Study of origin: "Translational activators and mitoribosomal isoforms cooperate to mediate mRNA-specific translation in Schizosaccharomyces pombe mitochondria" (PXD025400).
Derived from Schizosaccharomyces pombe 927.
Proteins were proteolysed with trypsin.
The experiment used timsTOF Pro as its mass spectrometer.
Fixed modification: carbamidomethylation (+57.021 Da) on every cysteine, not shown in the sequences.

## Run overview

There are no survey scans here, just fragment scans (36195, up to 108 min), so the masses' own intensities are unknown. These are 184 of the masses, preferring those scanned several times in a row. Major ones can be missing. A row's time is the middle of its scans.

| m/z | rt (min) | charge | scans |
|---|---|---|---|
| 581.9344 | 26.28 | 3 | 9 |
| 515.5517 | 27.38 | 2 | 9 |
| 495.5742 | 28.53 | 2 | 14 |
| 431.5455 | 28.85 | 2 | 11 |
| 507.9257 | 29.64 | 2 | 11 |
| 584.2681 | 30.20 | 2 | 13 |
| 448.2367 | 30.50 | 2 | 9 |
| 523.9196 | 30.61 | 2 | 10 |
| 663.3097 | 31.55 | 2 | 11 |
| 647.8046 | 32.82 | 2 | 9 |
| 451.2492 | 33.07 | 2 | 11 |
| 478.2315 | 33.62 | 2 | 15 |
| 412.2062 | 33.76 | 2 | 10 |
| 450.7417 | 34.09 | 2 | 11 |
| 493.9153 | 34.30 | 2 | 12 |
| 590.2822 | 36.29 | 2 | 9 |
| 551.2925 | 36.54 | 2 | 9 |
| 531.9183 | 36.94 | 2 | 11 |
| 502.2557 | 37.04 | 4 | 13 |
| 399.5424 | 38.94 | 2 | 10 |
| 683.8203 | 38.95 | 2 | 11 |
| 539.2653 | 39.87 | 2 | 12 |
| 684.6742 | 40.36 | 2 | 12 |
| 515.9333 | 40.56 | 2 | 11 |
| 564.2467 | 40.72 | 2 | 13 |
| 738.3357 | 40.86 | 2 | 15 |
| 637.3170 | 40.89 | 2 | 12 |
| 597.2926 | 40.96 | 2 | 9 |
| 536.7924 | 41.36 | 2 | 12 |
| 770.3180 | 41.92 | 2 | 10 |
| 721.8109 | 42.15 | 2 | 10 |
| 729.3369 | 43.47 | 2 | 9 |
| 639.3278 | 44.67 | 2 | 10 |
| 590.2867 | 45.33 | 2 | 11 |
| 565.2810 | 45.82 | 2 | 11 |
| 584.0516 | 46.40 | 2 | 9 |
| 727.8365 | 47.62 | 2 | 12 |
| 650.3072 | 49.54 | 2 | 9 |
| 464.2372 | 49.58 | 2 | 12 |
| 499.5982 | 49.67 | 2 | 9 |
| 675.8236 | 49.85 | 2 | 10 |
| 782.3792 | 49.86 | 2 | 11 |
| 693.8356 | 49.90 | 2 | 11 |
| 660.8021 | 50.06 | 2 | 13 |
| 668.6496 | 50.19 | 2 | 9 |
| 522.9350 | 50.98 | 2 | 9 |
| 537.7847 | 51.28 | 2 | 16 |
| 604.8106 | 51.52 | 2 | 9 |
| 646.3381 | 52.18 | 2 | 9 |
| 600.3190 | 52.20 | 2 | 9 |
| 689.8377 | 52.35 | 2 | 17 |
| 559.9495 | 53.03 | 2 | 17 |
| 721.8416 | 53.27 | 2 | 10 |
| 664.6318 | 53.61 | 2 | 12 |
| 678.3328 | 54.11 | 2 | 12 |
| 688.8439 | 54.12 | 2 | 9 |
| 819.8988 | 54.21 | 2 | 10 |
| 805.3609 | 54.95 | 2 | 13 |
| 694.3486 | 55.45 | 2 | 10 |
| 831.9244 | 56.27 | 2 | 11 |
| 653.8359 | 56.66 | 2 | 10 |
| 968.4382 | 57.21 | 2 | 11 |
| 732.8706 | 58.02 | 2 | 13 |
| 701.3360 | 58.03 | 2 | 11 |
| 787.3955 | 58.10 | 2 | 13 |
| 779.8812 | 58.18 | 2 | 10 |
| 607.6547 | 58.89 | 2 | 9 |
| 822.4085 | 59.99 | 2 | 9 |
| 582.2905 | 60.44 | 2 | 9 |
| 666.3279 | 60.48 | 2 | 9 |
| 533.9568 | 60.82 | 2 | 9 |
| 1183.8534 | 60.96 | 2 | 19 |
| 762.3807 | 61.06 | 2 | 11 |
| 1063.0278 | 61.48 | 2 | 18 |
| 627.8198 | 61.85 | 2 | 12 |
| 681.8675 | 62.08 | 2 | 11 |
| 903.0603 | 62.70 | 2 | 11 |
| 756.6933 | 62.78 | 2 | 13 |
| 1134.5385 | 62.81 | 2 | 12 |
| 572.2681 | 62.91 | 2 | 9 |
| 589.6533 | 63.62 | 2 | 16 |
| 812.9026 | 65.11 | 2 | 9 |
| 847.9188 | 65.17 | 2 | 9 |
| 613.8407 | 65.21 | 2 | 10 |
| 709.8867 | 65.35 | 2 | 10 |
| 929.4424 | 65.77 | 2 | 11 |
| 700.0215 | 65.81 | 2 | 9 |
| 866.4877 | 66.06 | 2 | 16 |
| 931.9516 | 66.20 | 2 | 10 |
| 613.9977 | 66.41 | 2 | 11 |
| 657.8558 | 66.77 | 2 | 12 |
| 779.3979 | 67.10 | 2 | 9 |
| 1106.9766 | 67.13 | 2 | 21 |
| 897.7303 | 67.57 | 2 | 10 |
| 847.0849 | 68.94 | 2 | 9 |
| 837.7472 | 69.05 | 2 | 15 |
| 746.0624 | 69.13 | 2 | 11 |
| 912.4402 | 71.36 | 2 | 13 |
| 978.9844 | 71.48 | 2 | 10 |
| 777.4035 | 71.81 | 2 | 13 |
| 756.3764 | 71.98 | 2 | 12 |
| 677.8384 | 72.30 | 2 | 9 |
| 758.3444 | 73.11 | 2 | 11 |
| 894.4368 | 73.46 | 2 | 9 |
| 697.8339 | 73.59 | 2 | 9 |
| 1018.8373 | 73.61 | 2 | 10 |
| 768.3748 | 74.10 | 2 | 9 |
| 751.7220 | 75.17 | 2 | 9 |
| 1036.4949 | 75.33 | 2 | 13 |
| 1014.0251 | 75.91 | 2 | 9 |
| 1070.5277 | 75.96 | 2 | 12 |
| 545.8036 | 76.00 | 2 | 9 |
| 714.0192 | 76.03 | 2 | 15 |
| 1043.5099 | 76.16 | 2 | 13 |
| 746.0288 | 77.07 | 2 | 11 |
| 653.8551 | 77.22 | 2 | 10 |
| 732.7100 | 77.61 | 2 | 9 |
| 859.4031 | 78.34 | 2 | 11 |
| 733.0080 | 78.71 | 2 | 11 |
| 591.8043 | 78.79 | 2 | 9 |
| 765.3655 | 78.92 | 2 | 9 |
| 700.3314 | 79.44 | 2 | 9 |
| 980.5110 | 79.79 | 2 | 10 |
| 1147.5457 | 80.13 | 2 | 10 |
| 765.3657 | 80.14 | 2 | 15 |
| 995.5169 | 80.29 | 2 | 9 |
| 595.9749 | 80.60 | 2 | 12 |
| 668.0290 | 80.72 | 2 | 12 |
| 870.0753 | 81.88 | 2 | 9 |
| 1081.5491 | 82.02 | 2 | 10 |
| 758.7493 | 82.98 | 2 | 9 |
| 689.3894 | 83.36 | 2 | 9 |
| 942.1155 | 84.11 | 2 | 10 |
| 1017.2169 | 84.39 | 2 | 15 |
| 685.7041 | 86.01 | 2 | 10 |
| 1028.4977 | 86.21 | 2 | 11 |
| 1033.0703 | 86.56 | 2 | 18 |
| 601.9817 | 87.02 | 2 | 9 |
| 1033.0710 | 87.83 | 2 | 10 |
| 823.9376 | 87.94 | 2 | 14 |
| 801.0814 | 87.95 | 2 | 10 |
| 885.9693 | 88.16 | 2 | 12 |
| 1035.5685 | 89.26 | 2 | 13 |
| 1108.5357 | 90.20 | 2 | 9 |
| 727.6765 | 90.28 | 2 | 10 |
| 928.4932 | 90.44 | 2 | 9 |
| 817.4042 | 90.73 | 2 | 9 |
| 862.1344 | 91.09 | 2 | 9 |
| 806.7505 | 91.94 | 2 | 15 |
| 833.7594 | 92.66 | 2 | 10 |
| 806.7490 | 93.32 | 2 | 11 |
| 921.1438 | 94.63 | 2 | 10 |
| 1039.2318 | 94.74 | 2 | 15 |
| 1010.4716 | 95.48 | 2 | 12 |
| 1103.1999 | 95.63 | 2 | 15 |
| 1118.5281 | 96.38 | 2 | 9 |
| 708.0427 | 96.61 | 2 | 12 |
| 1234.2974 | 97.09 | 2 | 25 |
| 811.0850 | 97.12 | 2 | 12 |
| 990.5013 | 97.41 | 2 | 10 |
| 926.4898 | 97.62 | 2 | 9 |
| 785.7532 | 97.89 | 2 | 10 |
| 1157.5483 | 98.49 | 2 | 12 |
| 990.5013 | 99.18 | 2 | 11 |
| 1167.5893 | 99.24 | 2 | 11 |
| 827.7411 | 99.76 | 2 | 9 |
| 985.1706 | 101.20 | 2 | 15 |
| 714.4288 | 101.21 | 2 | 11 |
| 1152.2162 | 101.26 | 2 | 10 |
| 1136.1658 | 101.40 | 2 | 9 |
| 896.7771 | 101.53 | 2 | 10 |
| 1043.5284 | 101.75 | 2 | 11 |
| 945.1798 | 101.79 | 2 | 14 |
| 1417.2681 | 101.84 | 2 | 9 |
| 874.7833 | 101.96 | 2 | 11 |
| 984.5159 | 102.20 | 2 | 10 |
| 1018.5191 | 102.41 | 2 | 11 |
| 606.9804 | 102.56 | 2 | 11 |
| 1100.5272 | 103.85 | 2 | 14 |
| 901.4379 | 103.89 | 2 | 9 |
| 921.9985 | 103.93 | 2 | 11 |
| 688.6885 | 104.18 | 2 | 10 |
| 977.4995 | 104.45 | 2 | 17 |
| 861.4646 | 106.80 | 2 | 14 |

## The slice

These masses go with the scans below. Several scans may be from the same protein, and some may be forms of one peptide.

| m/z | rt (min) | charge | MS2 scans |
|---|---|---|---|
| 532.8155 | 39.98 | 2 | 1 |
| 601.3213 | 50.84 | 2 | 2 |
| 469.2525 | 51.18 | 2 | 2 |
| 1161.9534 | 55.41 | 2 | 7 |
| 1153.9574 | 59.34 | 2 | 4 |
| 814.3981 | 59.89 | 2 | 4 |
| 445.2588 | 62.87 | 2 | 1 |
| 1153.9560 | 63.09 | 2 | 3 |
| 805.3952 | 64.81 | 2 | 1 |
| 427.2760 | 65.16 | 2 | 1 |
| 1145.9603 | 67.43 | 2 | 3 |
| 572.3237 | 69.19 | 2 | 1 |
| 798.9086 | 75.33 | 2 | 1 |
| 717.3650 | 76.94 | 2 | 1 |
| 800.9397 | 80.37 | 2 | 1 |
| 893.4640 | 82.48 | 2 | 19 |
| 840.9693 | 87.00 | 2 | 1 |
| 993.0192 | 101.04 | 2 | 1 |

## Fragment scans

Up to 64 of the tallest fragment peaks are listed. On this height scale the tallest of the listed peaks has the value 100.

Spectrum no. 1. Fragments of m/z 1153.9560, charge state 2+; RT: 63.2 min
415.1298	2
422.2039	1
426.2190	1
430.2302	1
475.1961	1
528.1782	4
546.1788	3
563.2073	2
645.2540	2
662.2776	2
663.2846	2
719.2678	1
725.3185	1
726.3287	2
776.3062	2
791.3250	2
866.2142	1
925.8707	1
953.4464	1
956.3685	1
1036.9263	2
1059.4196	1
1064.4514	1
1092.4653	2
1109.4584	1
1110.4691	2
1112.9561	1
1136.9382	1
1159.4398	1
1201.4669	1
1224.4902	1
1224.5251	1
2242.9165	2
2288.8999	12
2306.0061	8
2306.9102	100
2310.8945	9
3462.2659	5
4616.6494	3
Marked peaks: y6 (725.3185) | y10 (1109.4584) | y11 +D (1224.4902) | b5 (563.2073) | b6 +V (662.2776) | b7 +E (791.3250) | b5-NH3 (546.1788) | b6-NH3 (645.2540) | parent (2306.9102) | y10 isotope (1110.4691)
Best hit: QM[Oxidation]ASEVEYEDGPDDEGNMFK
Assignment confidence: 0.90
From: Cytochrome c1, heme protein, mitochondrial (cyt1, O59680)

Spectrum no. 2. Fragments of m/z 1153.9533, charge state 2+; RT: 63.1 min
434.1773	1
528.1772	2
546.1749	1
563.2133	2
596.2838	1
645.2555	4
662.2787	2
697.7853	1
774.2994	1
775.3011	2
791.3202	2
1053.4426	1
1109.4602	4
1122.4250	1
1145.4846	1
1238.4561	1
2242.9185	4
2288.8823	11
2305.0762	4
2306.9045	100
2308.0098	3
The same precursor as scan 1 and at about the same time. Recurring here: scan 1's b5, b6, b7 and y10.
Marked peaks: y5 (596.2838) | y10 (1109.4602) | b4 (434.1773) | b5 +E (563.2133) | b6 +V (662.2787) | b7 +E (791.3202) | b6-NH3 (645.2555) | b7-NH3 (774.2994) | b11-NH3 (1238.4561) | parent (2306.9045)
Best hit: QM[Oxidation]ASEVEYEDGPDDEGNMFK
Assignment confidence: 0.90
From: Cytochrome c1, heme protein, mitochondrial (cyt1, O59680)

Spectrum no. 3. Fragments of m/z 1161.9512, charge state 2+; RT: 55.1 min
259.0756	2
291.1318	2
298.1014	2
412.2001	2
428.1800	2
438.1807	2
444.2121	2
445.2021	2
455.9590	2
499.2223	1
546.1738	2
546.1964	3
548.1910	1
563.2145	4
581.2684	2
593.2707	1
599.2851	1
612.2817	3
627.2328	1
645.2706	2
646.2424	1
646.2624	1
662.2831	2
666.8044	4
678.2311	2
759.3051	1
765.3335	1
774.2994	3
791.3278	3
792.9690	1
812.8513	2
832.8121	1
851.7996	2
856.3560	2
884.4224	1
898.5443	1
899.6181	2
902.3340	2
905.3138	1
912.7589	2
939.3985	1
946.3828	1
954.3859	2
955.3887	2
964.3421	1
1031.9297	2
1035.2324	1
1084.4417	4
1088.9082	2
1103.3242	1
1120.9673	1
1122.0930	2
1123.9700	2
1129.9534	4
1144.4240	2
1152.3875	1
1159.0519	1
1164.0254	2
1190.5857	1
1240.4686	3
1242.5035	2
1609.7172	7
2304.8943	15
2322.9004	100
Against scan 1, the neutral mass is about 15.99 Da heavier. Shared peaks include scan 1's b5, b6 and b7. Shifted by that mass: scan 1's y11 to 1240.4686.
Marked peaks: y5 (612.2817) | y7 +DE (856.3560) | y11 (1240.4686) | b5 (563.2145) | b6 +V (662.2831) | b7 +E (791.3278) | b8 +Y (954.3859) | y19-H2O^2+ (1088.9082) | b2-NH3 (259.0756) | b5-NH3 (546.1964) | b7-NH3 (774.2994) | parent-CH4SO^2+ (1129.9534) | parent (2322.9004) | b8 isotope (955.3887)
Best hit: QM[Oxidation]ASEVEYEDGPDDEGNM[Oxidation]FK
Assignment confidence: 0.90
From: Cytochrome c1, heme protein, mitochondrial (cyt1, O59680)

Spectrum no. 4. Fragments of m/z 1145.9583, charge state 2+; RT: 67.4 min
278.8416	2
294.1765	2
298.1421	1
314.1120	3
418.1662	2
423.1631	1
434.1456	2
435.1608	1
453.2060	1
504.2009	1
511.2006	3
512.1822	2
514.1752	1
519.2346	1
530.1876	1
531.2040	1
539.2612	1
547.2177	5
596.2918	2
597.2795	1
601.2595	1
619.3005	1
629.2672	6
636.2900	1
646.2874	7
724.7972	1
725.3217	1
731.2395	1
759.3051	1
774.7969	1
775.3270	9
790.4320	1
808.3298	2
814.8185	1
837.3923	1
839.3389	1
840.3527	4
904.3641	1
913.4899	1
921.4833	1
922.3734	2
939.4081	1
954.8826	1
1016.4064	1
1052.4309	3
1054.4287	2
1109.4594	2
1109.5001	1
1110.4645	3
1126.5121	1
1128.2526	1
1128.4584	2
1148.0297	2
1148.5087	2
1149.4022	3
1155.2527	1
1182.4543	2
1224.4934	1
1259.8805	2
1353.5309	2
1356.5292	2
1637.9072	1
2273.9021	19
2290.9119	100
Relative to scan 2, this peptide measures about 15.99 Da lighter. Recurring here: scan 2's y5 and y10. Shifted by that mass: scan 2's b5 to 547.2177, b6 to 646.2874, b7 to 775.3270.
Marked peaks: y2 +FK (294.1765) | y4 +NM (539.2612) | y5 +G (596.2918) | y6 +E (725.3217) | y7 +D (840.3527) | y9 +PD (1052.4309) | y10 +G (1109.4594) | y11 +D (1224.4934) | y12 +E (1353.5309) | y18^2+ (1016.4064) | b5 (547.2177) | b6 +V (646.2874) | b7 +E (775.3270) | b10 +YED (1182.4543) | y14-NH3^2+ (814.8185) | b3-NH3 (314.1120) | b5-NH3 (530.1876) | b6-NH3 (629.2672) | parent (2290.9119) | int PDDEG (514.1752)
Best hit: QMASEVEYEDGPDDEGNMFK
Assignment confidence: 0.99
From: Cytochrome c1, heme protein, mitochondrial (cyt1, O59680)

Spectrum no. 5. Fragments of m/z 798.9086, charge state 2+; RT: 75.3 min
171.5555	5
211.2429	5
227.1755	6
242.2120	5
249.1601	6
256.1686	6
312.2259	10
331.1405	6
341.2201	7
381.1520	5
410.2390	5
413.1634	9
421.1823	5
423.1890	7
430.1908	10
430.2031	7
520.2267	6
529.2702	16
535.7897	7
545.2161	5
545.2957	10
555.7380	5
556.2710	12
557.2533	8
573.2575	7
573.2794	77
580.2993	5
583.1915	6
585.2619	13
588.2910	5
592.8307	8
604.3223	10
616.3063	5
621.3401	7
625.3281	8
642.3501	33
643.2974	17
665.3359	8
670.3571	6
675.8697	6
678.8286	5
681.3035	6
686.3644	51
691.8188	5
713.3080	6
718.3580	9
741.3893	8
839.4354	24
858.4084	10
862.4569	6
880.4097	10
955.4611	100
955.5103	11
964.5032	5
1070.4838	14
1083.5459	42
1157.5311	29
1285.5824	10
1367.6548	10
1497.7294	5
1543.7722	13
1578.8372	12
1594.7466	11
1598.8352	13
Marked peaks: y4 (573.2794) | y5 +L (686.3644) | y7 +GD (858.4084) | y8 +P (955.4611) | y9 +D (1070.4838) | y10 +S (1157.5311) | y11 +Q (1285.5824) | y11^2+ (643.2974) | y13 +LV (1497.7294) | b3 +VLV (312.2259) | b6 +QSD (642.3501) | b6-NH3 (625.3281) | int LVQ (341.2201) | int VQSD (430.1908)
Best hit: VLVQSDPGDLPWDR
Assignment confidence: 0.99
From: Palmitoyltransferase PFA5 (pfa-5, Q9C0W9)

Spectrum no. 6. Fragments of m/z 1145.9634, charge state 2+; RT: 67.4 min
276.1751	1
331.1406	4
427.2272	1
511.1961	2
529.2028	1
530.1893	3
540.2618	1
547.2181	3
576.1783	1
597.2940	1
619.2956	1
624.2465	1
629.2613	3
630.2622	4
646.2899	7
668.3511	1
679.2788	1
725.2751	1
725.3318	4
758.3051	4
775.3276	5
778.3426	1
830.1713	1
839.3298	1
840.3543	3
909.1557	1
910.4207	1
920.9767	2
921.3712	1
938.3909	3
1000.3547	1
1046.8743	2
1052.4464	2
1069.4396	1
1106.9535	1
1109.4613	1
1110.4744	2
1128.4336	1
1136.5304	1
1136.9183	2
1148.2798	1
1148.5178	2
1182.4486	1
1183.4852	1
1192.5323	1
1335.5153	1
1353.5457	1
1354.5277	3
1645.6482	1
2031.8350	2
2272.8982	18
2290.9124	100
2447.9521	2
Same precursor as scan 4 and at about the same time. Shared peaks include scan 4's b6, b7, b10, y6, y7, y9, y10 and y12.
Marked peaks: y6 (725.3318) | y7 +D (840.3543) | y9 +PD (1052.4464) | y10 +G (1109.4613) | y12 +ED (1353.5457) | y14 +EY (1645.6482) | y18 (2031.8350) | b3 +QMA (331.1406) | b5 +SE (547.2181) | b6 +V (646.2899) | b7 +E (775.3276) | b8 +Y (938.3909) | b10 +ED (1182.4486) | y12-H2O (1335.5153) | b5-H2O (529.2028) | b5-NH3 (530.1893) | b6-NH3 (629.2613) | b7-NH3 (758.3051) | b8-NH3 (921.3712) | parent (2290.9124)
Best hit: QMASEVEYEDGPDDEGNMFK
Assignment confidence: 0.99
From: Cytochrome c1, heme protein, mitochondrial (cyt1, O59680)

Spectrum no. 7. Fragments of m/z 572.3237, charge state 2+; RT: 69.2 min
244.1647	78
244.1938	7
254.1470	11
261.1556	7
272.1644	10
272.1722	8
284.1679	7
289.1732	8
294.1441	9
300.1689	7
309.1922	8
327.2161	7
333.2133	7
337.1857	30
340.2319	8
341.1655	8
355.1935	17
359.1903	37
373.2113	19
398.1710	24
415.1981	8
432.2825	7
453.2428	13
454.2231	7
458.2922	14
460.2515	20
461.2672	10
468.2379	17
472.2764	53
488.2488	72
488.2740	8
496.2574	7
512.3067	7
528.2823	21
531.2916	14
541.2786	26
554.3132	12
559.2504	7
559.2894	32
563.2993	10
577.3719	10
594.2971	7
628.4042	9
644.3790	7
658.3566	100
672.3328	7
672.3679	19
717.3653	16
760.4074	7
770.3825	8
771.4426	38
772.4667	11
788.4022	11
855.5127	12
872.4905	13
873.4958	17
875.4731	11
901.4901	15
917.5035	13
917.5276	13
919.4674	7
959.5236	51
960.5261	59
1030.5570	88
Marked peaks: y2 +PK (244.1647) | y3 +D (359.1903) | y4 +I (472.2764) | y5 +W (658.3566) | y6 +L (771.4426) | y7 +T (872.4905) | y8 +S (959.5236) | y9 +A (1030.5570) | b3 +IAS (272.1644) | b4 +T (373.2113) | b6 +LW (672.3679) | b3-H2O (254.1470) | b4-H2O (355.1935) | a6 (644.3790) | int LW (300.1689) | int WID (415.1981) | int STLW (488.2488) | int LWID (528.2823) | y8 isotope (960.5261)
Best hit: IASTLWIDPK
Assignment confidence: 0.99
From: Small ribosomal subunit protein uS3m (var1, P21547)

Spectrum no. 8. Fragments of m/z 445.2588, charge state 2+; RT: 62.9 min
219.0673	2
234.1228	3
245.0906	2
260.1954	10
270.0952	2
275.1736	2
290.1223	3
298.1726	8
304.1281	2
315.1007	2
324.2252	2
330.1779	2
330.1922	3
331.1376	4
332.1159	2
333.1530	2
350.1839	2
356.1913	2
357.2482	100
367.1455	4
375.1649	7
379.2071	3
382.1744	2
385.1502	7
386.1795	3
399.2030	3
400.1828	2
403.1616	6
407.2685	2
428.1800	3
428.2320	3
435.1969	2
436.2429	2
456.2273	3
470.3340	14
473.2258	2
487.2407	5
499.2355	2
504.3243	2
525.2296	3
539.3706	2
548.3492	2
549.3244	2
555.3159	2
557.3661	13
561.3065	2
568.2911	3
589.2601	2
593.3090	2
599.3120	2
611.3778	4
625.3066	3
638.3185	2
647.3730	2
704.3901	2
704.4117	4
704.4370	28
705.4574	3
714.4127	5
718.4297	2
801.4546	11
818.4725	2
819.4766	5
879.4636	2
Marked peaks: y2 +LK (260.1954) | y3 +P (357.2482) | y4 +I (470.3340) | y5 +S (557.3661) | y6 +F (704.4370) | y7 +N (818.4725) | b3 +ANF (333.1530) | y7-NH3 (801.4546) | b4-NH3 (403.1616) | int SIP (298.1726) | int IPL (324.2252)
Best hit: ANFSIPLK
Assignment confidence: 0.99
From: Small ribosomal subunit protein uS3m (var1, P21547)

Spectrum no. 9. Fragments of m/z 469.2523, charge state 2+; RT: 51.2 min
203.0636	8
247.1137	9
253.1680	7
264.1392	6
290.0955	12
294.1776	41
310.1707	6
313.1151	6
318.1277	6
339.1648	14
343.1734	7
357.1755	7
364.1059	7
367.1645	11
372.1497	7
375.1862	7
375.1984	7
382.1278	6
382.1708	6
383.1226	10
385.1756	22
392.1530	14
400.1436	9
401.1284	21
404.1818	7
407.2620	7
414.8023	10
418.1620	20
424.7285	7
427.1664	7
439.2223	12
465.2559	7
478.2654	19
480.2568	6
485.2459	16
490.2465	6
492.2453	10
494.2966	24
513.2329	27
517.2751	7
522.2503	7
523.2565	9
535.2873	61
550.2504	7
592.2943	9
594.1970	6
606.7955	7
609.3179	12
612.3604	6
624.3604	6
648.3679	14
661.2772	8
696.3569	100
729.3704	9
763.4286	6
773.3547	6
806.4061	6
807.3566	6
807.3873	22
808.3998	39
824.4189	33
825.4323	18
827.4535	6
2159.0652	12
Marked peaks: y2 +FK (294.1776) | y3 +I (407.2620) | y4 +S (494.2966) | y5 +D (609.3179) | y6 +S (696.3569) | y7 +Q (824.4189) | y5-NH3 (592.2943) | y7-H2O (806.4061) | y7-NH3 (807.3873) | b5-H2O (513.2329) | int SDS (290.0955)
Best hit: LQSDSIFK
Assignment confidence: 0.99
From: Small ribosomal subunit protein uS3m (var1, P21547)

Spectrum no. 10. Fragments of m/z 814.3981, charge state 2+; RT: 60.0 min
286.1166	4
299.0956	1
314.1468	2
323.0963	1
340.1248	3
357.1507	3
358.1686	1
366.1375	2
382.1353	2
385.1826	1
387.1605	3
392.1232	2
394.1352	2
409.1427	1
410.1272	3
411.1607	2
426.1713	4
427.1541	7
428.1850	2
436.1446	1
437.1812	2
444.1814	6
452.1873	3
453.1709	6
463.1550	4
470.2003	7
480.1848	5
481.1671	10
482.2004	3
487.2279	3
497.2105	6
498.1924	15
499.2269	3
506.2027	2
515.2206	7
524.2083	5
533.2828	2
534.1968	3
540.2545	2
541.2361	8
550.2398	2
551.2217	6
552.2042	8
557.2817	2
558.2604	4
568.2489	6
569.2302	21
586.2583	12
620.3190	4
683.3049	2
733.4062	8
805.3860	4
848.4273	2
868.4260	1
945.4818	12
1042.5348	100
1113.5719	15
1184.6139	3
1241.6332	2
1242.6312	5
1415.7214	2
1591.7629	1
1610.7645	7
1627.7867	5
Marked peaks: y4 (533.2828) | y5 +S (620.3190) | y6 +L (733.4062) | y7 +D (848.4273) | y8 +P (945.4818) | y9 +P (1042.5348) | y10 +A (1113.5719) | y10^2+ (557.2817) | y11 +A (1184.6139) | y12 +G (1241.6332) | b4 (387.1605) | b5 +G (444.1814) | b6 +A (515.2206) | b7 +A (586.2583) | b8 +P (683.3049) | b5-H2O (426.1713) | b5-NH3 (427.1541) | b6-H2O (497.2105) | b6-NH3 (498.1924) | b7-H2O (568.2489) | b7-NH3 (569.2302) | a6 (487.2279) | a7 (558.2604) | parent-H2O^2+ (805.3860) | parent (1627.7867) | int NNG (286.1166) | int NGAA (314.1468) | int NNGA (357.1507)
Best hit: ASNNGAAPPDLSCVVR
Assignment confidence: 0.99
From: Cytochrome c1, heme protein, mitochondrial (cyt1, O59680)

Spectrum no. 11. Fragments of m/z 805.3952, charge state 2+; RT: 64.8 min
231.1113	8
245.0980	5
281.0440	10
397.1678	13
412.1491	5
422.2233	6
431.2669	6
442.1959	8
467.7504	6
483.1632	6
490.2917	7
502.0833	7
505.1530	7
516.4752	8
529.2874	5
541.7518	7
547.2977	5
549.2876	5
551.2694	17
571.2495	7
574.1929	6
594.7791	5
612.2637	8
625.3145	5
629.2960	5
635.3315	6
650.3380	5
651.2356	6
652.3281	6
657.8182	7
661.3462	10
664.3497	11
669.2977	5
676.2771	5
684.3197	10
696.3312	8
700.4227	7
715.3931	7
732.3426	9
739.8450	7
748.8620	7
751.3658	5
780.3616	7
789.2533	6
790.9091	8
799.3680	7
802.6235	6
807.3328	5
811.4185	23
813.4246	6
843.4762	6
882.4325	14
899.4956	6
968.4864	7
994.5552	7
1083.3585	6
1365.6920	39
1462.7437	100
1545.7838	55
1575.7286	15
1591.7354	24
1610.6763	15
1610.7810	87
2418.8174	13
Marked peaks: y4 (422.2233) | y5 +E (551.2694) | y6 +L (664.3497) | y7 +F (811.4185) | y12 (1365.6920) | y13 +P (1462.7437) | b2 +M[Oxidation]P (245.0980) | b7 (799.3680) | b8-CH4SO (882.4325) | int PNET (442.1959) | int PPNETL (652.3281)
Best hit: M[Oxidation]PPNETLFLESTSK
Assignment confidence: 0.90
From: GTP-binding protein gtr2 (gtr2, O74544)

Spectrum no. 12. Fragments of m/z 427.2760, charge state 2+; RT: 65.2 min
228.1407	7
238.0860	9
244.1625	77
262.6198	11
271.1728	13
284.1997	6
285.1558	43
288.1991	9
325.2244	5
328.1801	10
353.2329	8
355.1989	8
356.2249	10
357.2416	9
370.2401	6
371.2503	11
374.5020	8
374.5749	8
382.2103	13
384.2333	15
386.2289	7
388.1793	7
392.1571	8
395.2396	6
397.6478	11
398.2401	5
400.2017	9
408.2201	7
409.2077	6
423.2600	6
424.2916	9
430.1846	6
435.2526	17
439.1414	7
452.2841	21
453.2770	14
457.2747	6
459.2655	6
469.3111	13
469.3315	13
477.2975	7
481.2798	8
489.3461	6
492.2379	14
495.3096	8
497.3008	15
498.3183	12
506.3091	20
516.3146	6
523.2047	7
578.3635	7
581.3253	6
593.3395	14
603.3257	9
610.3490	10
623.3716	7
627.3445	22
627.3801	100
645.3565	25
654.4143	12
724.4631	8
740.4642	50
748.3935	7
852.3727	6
Marked peaks: y2 +PK (244.1625) | y4 +NV (457.2747) | y6 +GL (627.3801) | y7 +L (740.4642) | y3-H2O (325.2244) | y6-NH3 (610.3490) | int GLN (285.1558) | int LGLN (398.2401)
Best hit: ILGLNVPK
Assignment confidence: 0.85
From: Small ribosomal subunit protein uS3m (var1, P21547)

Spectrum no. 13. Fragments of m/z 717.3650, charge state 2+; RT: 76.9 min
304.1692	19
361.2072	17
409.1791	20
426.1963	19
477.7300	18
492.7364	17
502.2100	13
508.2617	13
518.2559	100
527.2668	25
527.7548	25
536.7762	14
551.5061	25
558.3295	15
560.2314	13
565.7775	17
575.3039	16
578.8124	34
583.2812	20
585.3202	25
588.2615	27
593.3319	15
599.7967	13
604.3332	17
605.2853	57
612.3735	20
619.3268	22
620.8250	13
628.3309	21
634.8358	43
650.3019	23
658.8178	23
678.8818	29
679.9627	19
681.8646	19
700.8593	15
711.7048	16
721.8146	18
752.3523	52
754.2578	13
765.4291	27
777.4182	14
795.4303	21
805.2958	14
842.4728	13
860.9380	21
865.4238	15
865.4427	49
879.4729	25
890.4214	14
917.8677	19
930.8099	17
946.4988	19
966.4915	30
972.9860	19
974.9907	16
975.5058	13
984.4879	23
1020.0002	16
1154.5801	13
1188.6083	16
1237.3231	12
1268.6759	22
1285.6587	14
Marked peaks: no assignments
Best hit: unidentified

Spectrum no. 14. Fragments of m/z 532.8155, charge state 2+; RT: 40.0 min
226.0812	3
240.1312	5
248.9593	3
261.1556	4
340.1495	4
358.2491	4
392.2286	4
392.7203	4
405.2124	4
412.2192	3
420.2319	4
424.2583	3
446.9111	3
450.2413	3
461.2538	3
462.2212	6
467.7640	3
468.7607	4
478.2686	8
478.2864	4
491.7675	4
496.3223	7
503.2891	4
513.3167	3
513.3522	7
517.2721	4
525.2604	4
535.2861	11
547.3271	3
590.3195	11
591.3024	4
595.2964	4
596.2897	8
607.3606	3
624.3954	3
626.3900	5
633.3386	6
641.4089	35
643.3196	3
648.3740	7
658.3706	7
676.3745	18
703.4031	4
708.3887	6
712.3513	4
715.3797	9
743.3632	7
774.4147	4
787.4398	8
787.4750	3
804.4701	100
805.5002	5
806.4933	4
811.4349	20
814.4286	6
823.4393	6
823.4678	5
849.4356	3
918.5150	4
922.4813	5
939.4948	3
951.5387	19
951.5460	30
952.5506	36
Marked peaks: y4 (513.3522) | y5 +Q (641.4089) | y6 +Y (804.4701) | y7 +F (951.5387) | b2 +IF (261.1556) | b5 +YQR (708.3887) | b7 +PI (918.5150) | y4-NH3 (496.3223) | y7-NH3^2+ (467.7640) | int FYQR (595.2964)
Best hit: IFYQRPIK
Assignment confidence: 0.99
From: Cytochrome c1, heme protein, mitochondrial (cyt1, O59680)

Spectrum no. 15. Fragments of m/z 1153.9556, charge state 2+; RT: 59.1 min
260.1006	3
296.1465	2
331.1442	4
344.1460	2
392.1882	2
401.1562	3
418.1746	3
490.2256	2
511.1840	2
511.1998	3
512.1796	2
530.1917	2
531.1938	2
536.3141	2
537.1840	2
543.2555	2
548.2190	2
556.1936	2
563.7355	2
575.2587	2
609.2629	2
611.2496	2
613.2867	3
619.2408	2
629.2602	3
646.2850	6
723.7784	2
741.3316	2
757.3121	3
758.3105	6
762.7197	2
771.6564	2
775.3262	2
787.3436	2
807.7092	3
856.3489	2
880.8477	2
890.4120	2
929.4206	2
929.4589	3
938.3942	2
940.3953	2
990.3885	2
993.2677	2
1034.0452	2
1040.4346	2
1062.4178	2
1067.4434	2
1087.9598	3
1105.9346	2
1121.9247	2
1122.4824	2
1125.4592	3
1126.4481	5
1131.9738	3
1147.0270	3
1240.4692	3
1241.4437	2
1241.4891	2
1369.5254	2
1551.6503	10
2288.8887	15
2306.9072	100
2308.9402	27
Compared with scan 3, the neutral mass is about 15.99 Da lighter. Recurring here: that scan's y7 and y11. Shifted by that mass: scan 3's b6 to 646.2850, b7 to 775.3262, b8 to 938.3942.
Marked peaks: y6 (741.3316) | y7 +D (856.3489) | y10 +GPD (1125.4592) | y11 +D (1240.4692) | y12 +E (1369.5254) | y15^2+ +VEY (880.8477) | b3 +QMA (331.1442) | b4 +S (418.1746) | b6 +EV (646.2850) | b7 +E (775.3262) | b8 +Y (938.3942) | b9 +E (1067.4434) | b4-NH3 (401.1562) | b5-NH3 (530.1917) | b6-NH3 (629.2602) | b7-H2O (757.3121) | b7-NH3 (758.3105) | parent (2306.9072)
Best hit: QMASEVEYEDGPDDEGNM[Oxidation]FK
Assignment confidence: 0.99
From: Cytochrome c1, heme protein, mitochondrial (cyt1, O59680)

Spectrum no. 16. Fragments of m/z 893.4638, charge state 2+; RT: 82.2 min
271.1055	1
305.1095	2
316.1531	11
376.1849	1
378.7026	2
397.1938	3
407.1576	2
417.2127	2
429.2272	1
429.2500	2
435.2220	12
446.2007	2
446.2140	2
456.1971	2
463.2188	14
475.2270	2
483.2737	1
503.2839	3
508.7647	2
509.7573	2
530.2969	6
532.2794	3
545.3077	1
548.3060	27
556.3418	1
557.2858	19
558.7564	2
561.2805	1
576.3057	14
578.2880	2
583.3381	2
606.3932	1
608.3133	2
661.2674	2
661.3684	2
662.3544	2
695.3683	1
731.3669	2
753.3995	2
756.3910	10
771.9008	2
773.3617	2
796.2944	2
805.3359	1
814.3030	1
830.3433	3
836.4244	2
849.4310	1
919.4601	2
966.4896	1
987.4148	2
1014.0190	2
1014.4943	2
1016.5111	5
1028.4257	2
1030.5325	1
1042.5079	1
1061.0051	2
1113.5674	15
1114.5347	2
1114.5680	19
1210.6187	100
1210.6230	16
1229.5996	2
Marked peaks: y5 (545.3077) | y7 +PN (756.3910) | y8 +Y (919.4601) | y9 +P (1016.5111) | y9^2+ (508.7647) | y10 +P (1113.5674) | y10^2+ (557.2858) | y11 +P (1210.6230) | y12^2+ +L (662.3544) | b3 +LSD (316.1531) | b4 +F (463.2188) | b5 +L (576.3057) | b9 (1030.5325) | a4 (435.2220) | a5 (548.3060) | int DFL (376.1849) | y10 isotope (1114.5680)
Best hit: LSDFLPPPYPNVEAAR
Assignment confidence: 0.99
From: Cytochrome c1, heme protein, mitochondrial (cyt1, O59680)

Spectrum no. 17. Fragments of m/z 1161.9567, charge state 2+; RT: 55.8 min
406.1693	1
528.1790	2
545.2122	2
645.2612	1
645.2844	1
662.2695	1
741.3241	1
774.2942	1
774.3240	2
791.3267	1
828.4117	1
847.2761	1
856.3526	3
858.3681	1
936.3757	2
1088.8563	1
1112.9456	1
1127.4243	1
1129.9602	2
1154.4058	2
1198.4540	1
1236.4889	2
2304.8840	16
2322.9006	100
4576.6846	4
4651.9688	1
Same precursor as scan 3. Recurring here: scan 3's b6, b7 and y7.
Marked peaks: y6 (741.3241) | y7 +D (856.3526) | b6 (662.2695) | b7 +E (791.3267) | b10 +YED (1198.4540) | b5-H2O (545.2122) | b6-NH3 (645.2612) | b7-NH3 (774.2942) | b8-H2O (936.3757) | parent-CH4SO^2+ (1129.9602) | parent (2322.9006)
Best hit: QM[Oxidation]ASEVEYEDGPDDEGNM[Oxidation]FK
Assignment confidence: 0.90
From: Cytochrome c1, heme protein, mitochondrial (cyt1, O59680)

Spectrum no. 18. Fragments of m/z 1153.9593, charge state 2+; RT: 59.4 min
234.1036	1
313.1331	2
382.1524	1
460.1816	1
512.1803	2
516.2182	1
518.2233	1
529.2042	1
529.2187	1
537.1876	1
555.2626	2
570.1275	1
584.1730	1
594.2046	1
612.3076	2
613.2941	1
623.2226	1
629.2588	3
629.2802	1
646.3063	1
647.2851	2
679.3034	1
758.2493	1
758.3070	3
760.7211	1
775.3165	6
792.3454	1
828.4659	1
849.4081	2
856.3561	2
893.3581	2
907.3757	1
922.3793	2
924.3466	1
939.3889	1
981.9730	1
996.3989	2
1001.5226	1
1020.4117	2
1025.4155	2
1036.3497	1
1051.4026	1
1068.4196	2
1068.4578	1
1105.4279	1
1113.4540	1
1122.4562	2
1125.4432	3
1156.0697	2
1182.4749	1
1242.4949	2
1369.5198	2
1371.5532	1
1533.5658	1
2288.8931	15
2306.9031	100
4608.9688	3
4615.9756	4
The same precursor as scan 15 and at about the same time. Recurring here: scan 15's b7, y7, y10 and y12.
Marked peaks: y4 (555.2626) | y7 +DEG (856.3561) | y9 +PD (1068.4196) | y10 +G (1125.4432) | y12 +ED (1369.5198) | b7 (775.3165) | b10 +YED (1182.4749) | y8-CH4SO (907.3757) | y9-NH3 (1051.4026) | b3-H2O (313.1331) | b5-H2O (529.2042) | b6-NH3 (629.2588) | b7-NH3 (758.3070) | parent (2306.9031)
Best hit: QMASEVEYEDGPDDEGNM[Oxidation]FK
Assignment confidence: 0.90
From: Cytochrome c1, heme protein, mitochondrial (cyt1, O59680)

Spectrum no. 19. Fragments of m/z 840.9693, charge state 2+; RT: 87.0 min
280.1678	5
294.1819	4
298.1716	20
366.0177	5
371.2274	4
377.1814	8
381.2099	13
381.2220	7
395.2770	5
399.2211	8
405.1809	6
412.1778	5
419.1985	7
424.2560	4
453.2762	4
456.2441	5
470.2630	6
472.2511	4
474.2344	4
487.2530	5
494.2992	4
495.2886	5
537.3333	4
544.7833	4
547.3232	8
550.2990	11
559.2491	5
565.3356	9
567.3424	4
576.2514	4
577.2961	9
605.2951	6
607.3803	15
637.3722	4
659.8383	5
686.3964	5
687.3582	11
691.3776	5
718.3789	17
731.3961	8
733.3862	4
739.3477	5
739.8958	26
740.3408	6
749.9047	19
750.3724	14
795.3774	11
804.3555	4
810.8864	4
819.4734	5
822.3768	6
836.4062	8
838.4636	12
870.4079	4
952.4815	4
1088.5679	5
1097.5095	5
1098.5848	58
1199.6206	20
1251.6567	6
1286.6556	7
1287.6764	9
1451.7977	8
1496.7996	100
Marked peaks: y3 +FSK (381.2099) | y4 +I (494.2992) | y5 +L (607.3803) | y8 +GSS (838.4636) | y10 +PY (1098.5848) | y11 +T (1199.6206) | y12 +S (1286.6556) | y14 +PI (1496.7996) | y13-H2O^2+ (691.3776) | y14-H2O^2+ (739.8958) | b6-H2O (565.3356) | int PIST (399.2211) | int PYGSSL (605.2951)
Best hit: ALPISTPYGSSLIFSK
Assignment confidence: 0.99
From: Small ribosomal subunit protein uS3m (var1, P21547)

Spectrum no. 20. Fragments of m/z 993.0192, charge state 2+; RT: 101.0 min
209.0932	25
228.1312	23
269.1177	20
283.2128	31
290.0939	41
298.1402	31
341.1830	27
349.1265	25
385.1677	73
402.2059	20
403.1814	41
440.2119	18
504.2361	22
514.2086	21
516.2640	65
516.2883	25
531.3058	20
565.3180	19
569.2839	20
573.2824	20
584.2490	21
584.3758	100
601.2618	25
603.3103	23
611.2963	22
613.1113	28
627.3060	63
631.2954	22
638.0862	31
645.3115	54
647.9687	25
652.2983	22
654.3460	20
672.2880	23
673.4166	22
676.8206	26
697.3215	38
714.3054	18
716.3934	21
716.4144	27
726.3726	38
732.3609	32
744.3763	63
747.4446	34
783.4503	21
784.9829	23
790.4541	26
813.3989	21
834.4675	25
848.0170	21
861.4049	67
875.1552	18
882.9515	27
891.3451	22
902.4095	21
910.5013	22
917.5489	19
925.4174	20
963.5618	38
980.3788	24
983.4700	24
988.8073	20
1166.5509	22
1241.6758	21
Marked peaks: y5 (584.3758) | y6 +Y (747.4446) | y7 +Y (910.5013) | y10 +SFP (1241.6758) | b3 +SDS (290.0939) | b4 +L (403.1814) | b5 +I (516.2640) | b6 +E (645.3115) | b7 +V (744.3763) | b4-H2O (385.1677) | b6-H2O (627.3060) | b7-H2O (726.3726) | b8-H2O (813.3989)
Best hit: SDSLIEVSFPYYPLLNK
Assignment confidence: 0.99
From: Small ribosomal subunit protein uS3m (var1, P21547)

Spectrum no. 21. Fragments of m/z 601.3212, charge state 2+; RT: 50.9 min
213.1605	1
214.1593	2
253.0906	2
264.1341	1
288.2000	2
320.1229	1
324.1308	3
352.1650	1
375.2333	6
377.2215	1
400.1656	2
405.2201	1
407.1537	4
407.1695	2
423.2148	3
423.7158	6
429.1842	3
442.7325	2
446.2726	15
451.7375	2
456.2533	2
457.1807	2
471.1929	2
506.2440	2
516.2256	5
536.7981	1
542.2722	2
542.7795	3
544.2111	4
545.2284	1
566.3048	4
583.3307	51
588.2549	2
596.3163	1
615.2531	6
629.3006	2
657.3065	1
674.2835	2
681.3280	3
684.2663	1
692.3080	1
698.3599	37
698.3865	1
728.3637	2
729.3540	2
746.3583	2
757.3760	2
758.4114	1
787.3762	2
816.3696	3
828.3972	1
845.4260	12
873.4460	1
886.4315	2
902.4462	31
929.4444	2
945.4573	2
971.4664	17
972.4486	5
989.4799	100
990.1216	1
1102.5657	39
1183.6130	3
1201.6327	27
Marked peaks: y2 +LR (288.2000) | y3 +S (375.2333) | y4 +A (446.2726) | y5 +H (583.3307) | y6 +D (698.3599) | y7 +F (845.4260) | y7^2+ (423.2148) | y8 +G (902.4462) | y9 +S (989.4799) | y10 +L (1102.5657) | b2 +VL (213.1605) | y5-NH3 (566.3048) | y6-NH3 (681.3280) | y7-NH3 (828.3972) | y9-H2O (971.4664) | y9-NH3 (972.4486) | y10-H2O^2+ (542.7795) | parent (1201.6327) | int DH (253.0906) | int GFD (320.1229) | int DHA (324.1308) | int SGFD (407.1537) | int GFDH (457.1807)
Best hit: VLSGFDHASLR
Assignment confidence: 0.99
From: Cytochrome c1, heme protein, mitochondrial (cyt1, O59680)

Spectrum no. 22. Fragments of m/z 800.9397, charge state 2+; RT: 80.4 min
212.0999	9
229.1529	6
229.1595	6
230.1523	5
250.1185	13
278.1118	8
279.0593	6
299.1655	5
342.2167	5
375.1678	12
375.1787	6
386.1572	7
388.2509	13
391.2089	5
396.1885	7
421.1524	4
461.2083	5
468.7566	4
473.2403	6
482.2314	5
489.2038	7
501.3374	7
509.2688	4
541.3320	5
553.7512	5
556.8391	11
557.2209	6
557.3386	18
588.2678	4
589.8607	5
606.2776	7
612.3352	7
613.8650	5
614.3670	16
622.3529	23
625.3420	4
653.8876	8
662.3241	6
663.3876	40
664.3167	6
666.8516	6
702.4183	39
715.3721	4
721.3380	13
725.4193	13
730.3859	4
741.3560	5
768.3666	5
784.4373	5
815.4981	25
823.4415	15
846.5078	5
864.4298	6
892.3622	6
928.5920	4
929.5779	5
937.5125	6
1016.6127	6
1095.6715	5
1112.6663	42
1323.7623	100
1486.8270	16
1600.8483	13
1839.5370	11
Marked peaks: y3 +IQK (388.2509) | y4 +I (501.3374) | y6 +SN (702.4183) | y7 +I (815.4981) | y8 +I (928.5920) | y10 +PS (1112.6663) | y10^2+ (556.8391) | y11^2+ +N (613.8650) | y12 +P (1323.7623) | y13 +Y (1486.8270) | b2 +NY (278.1118) | b3 +P (375.1678) | b4 +N (489.2038) | b7-H2O (768.3666) | a2 (250.1185) | int PNPS (396.1885) | int PNPSI (509.2688) | int PSIISN (612.3352) | int PNPSII (622.3529)
Best hit: NYPNPSIISNIIQK
Assignment confidence: 0.99
From: Small ribosomal subunit protein uS3m (var1, P21547)

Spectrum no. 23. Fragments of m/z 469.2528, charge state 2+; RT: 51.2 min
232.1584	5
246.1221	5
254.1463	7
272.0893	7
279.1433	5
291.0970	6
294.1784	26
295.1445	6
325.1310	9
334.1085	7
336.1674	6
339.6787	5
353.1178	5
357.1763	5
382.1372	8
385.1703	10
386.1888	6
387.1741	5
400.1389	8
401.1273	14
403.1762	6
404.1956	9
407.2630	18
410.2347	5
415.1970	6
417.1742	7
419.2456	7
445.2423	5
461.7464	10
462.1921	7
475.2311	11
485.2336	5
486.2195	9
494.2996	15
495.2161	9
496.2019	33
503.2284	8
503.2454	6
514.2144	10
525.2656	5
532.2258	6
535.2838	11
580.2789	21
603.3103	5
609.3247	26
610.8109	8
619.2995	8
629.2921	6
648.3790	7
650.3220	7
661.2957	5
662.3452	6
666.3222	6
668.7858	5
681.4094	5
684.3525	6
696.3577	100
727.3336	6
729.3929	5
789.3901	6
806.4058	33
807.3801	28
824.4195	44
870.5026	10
Same precursor as scan 9 and at about the same time. The peaks in common include that scan's y2, y3, y4, y5, y6 and y7.
Marked peaks: y2 +FK (294.1784) | y3 +I (407.2630) | y4 +S (494.2996) | y5 +D (609.3247) | y6 +S (696.3577) | y7 +Q (824.4195) | y6-H2O^2+ (339.6787) | y7-H2O (806.4058) | y7-NH3 (807.3801) | y7-NH3^2+ (404.1956) | b5-NH3 (514.2144)
Best hit: LQSDSIFK
Assignment confidence: 0.99
From: Small ribosomal subunit protein uS3m (var1, P21547)

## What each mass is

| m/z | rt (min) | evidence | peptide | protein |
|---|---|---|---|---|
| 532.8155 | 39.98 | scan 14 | IFYQRPIK | cyt1 |
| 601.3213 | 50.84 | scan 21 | VLSGFDHASLR | cyt1 |
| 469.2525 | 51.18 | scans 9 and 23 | LQSDSIFK | var1 |
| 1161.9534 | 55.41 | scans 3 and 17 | QM[Oxidation]ASEVEYEDGPDDEGNM[Oxidation]FK | cyt1 |
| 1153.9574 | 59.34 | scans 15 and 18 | QMASEVEYEDGPDDEGNM[Oxidation]FK | cyt1 |
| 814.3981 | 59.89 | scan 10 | ASNNGAAPPDLSCVVR | cyt1 |
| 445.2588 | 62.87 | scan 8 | ANFSIPLK | var1 |
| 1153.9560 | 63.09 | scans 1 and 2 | QM[Oxidation]ASEVEYEDGPDDEGNMFK | cyt1 |
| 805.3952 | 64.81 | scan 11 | M[Oxidation]PPNETLFLESTSK | gtr2 |
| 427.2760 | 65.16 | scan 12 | ILGLNVPK | var1 |
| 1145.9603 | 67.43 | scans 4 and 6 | QMASEVEYEDGPDDEGNMFK | cyt1 |
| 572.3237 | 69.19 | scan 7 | IASTLWIDPK | var1 |
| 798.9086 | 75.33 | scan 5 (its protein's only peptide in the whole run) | VLVQSDPGDLPWDR | pfa-5 (rests on one peptide) |
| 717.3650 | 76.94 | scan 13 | unknown | - |
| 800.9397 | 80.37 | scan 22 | NYPNPSIISNIIQK | var1 |
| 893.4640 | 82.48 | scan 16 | LSDFLPPPYPNVEAAR | cyt1 |
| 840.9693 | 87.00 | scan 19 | ALPISTPYGSSLIFSK | var1 |
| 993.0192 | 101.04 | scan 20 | SDSLIEVSFPYYPLLNK | var1 |

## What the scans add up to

- Scans 1, 2, 3, 4, 6, 10, 14, 15, 16, 17, 18 and 21: 5 peptides of Cytochrome c1, heme protein, mitochondrial (cyt1, O59680). These scans cover residues 82-92, 128-147, 152-183 and 300-307 of its 307 residues.
- Scans 7, 8, 9, 12, 19, 20, 22 and 23: 7 peptides of Small ribosomal subunit protein uS3m (var1, P21547). These scans cover residues 23-30, 51-81, 102-117, 129-138 and 146-161 of its 227 residues.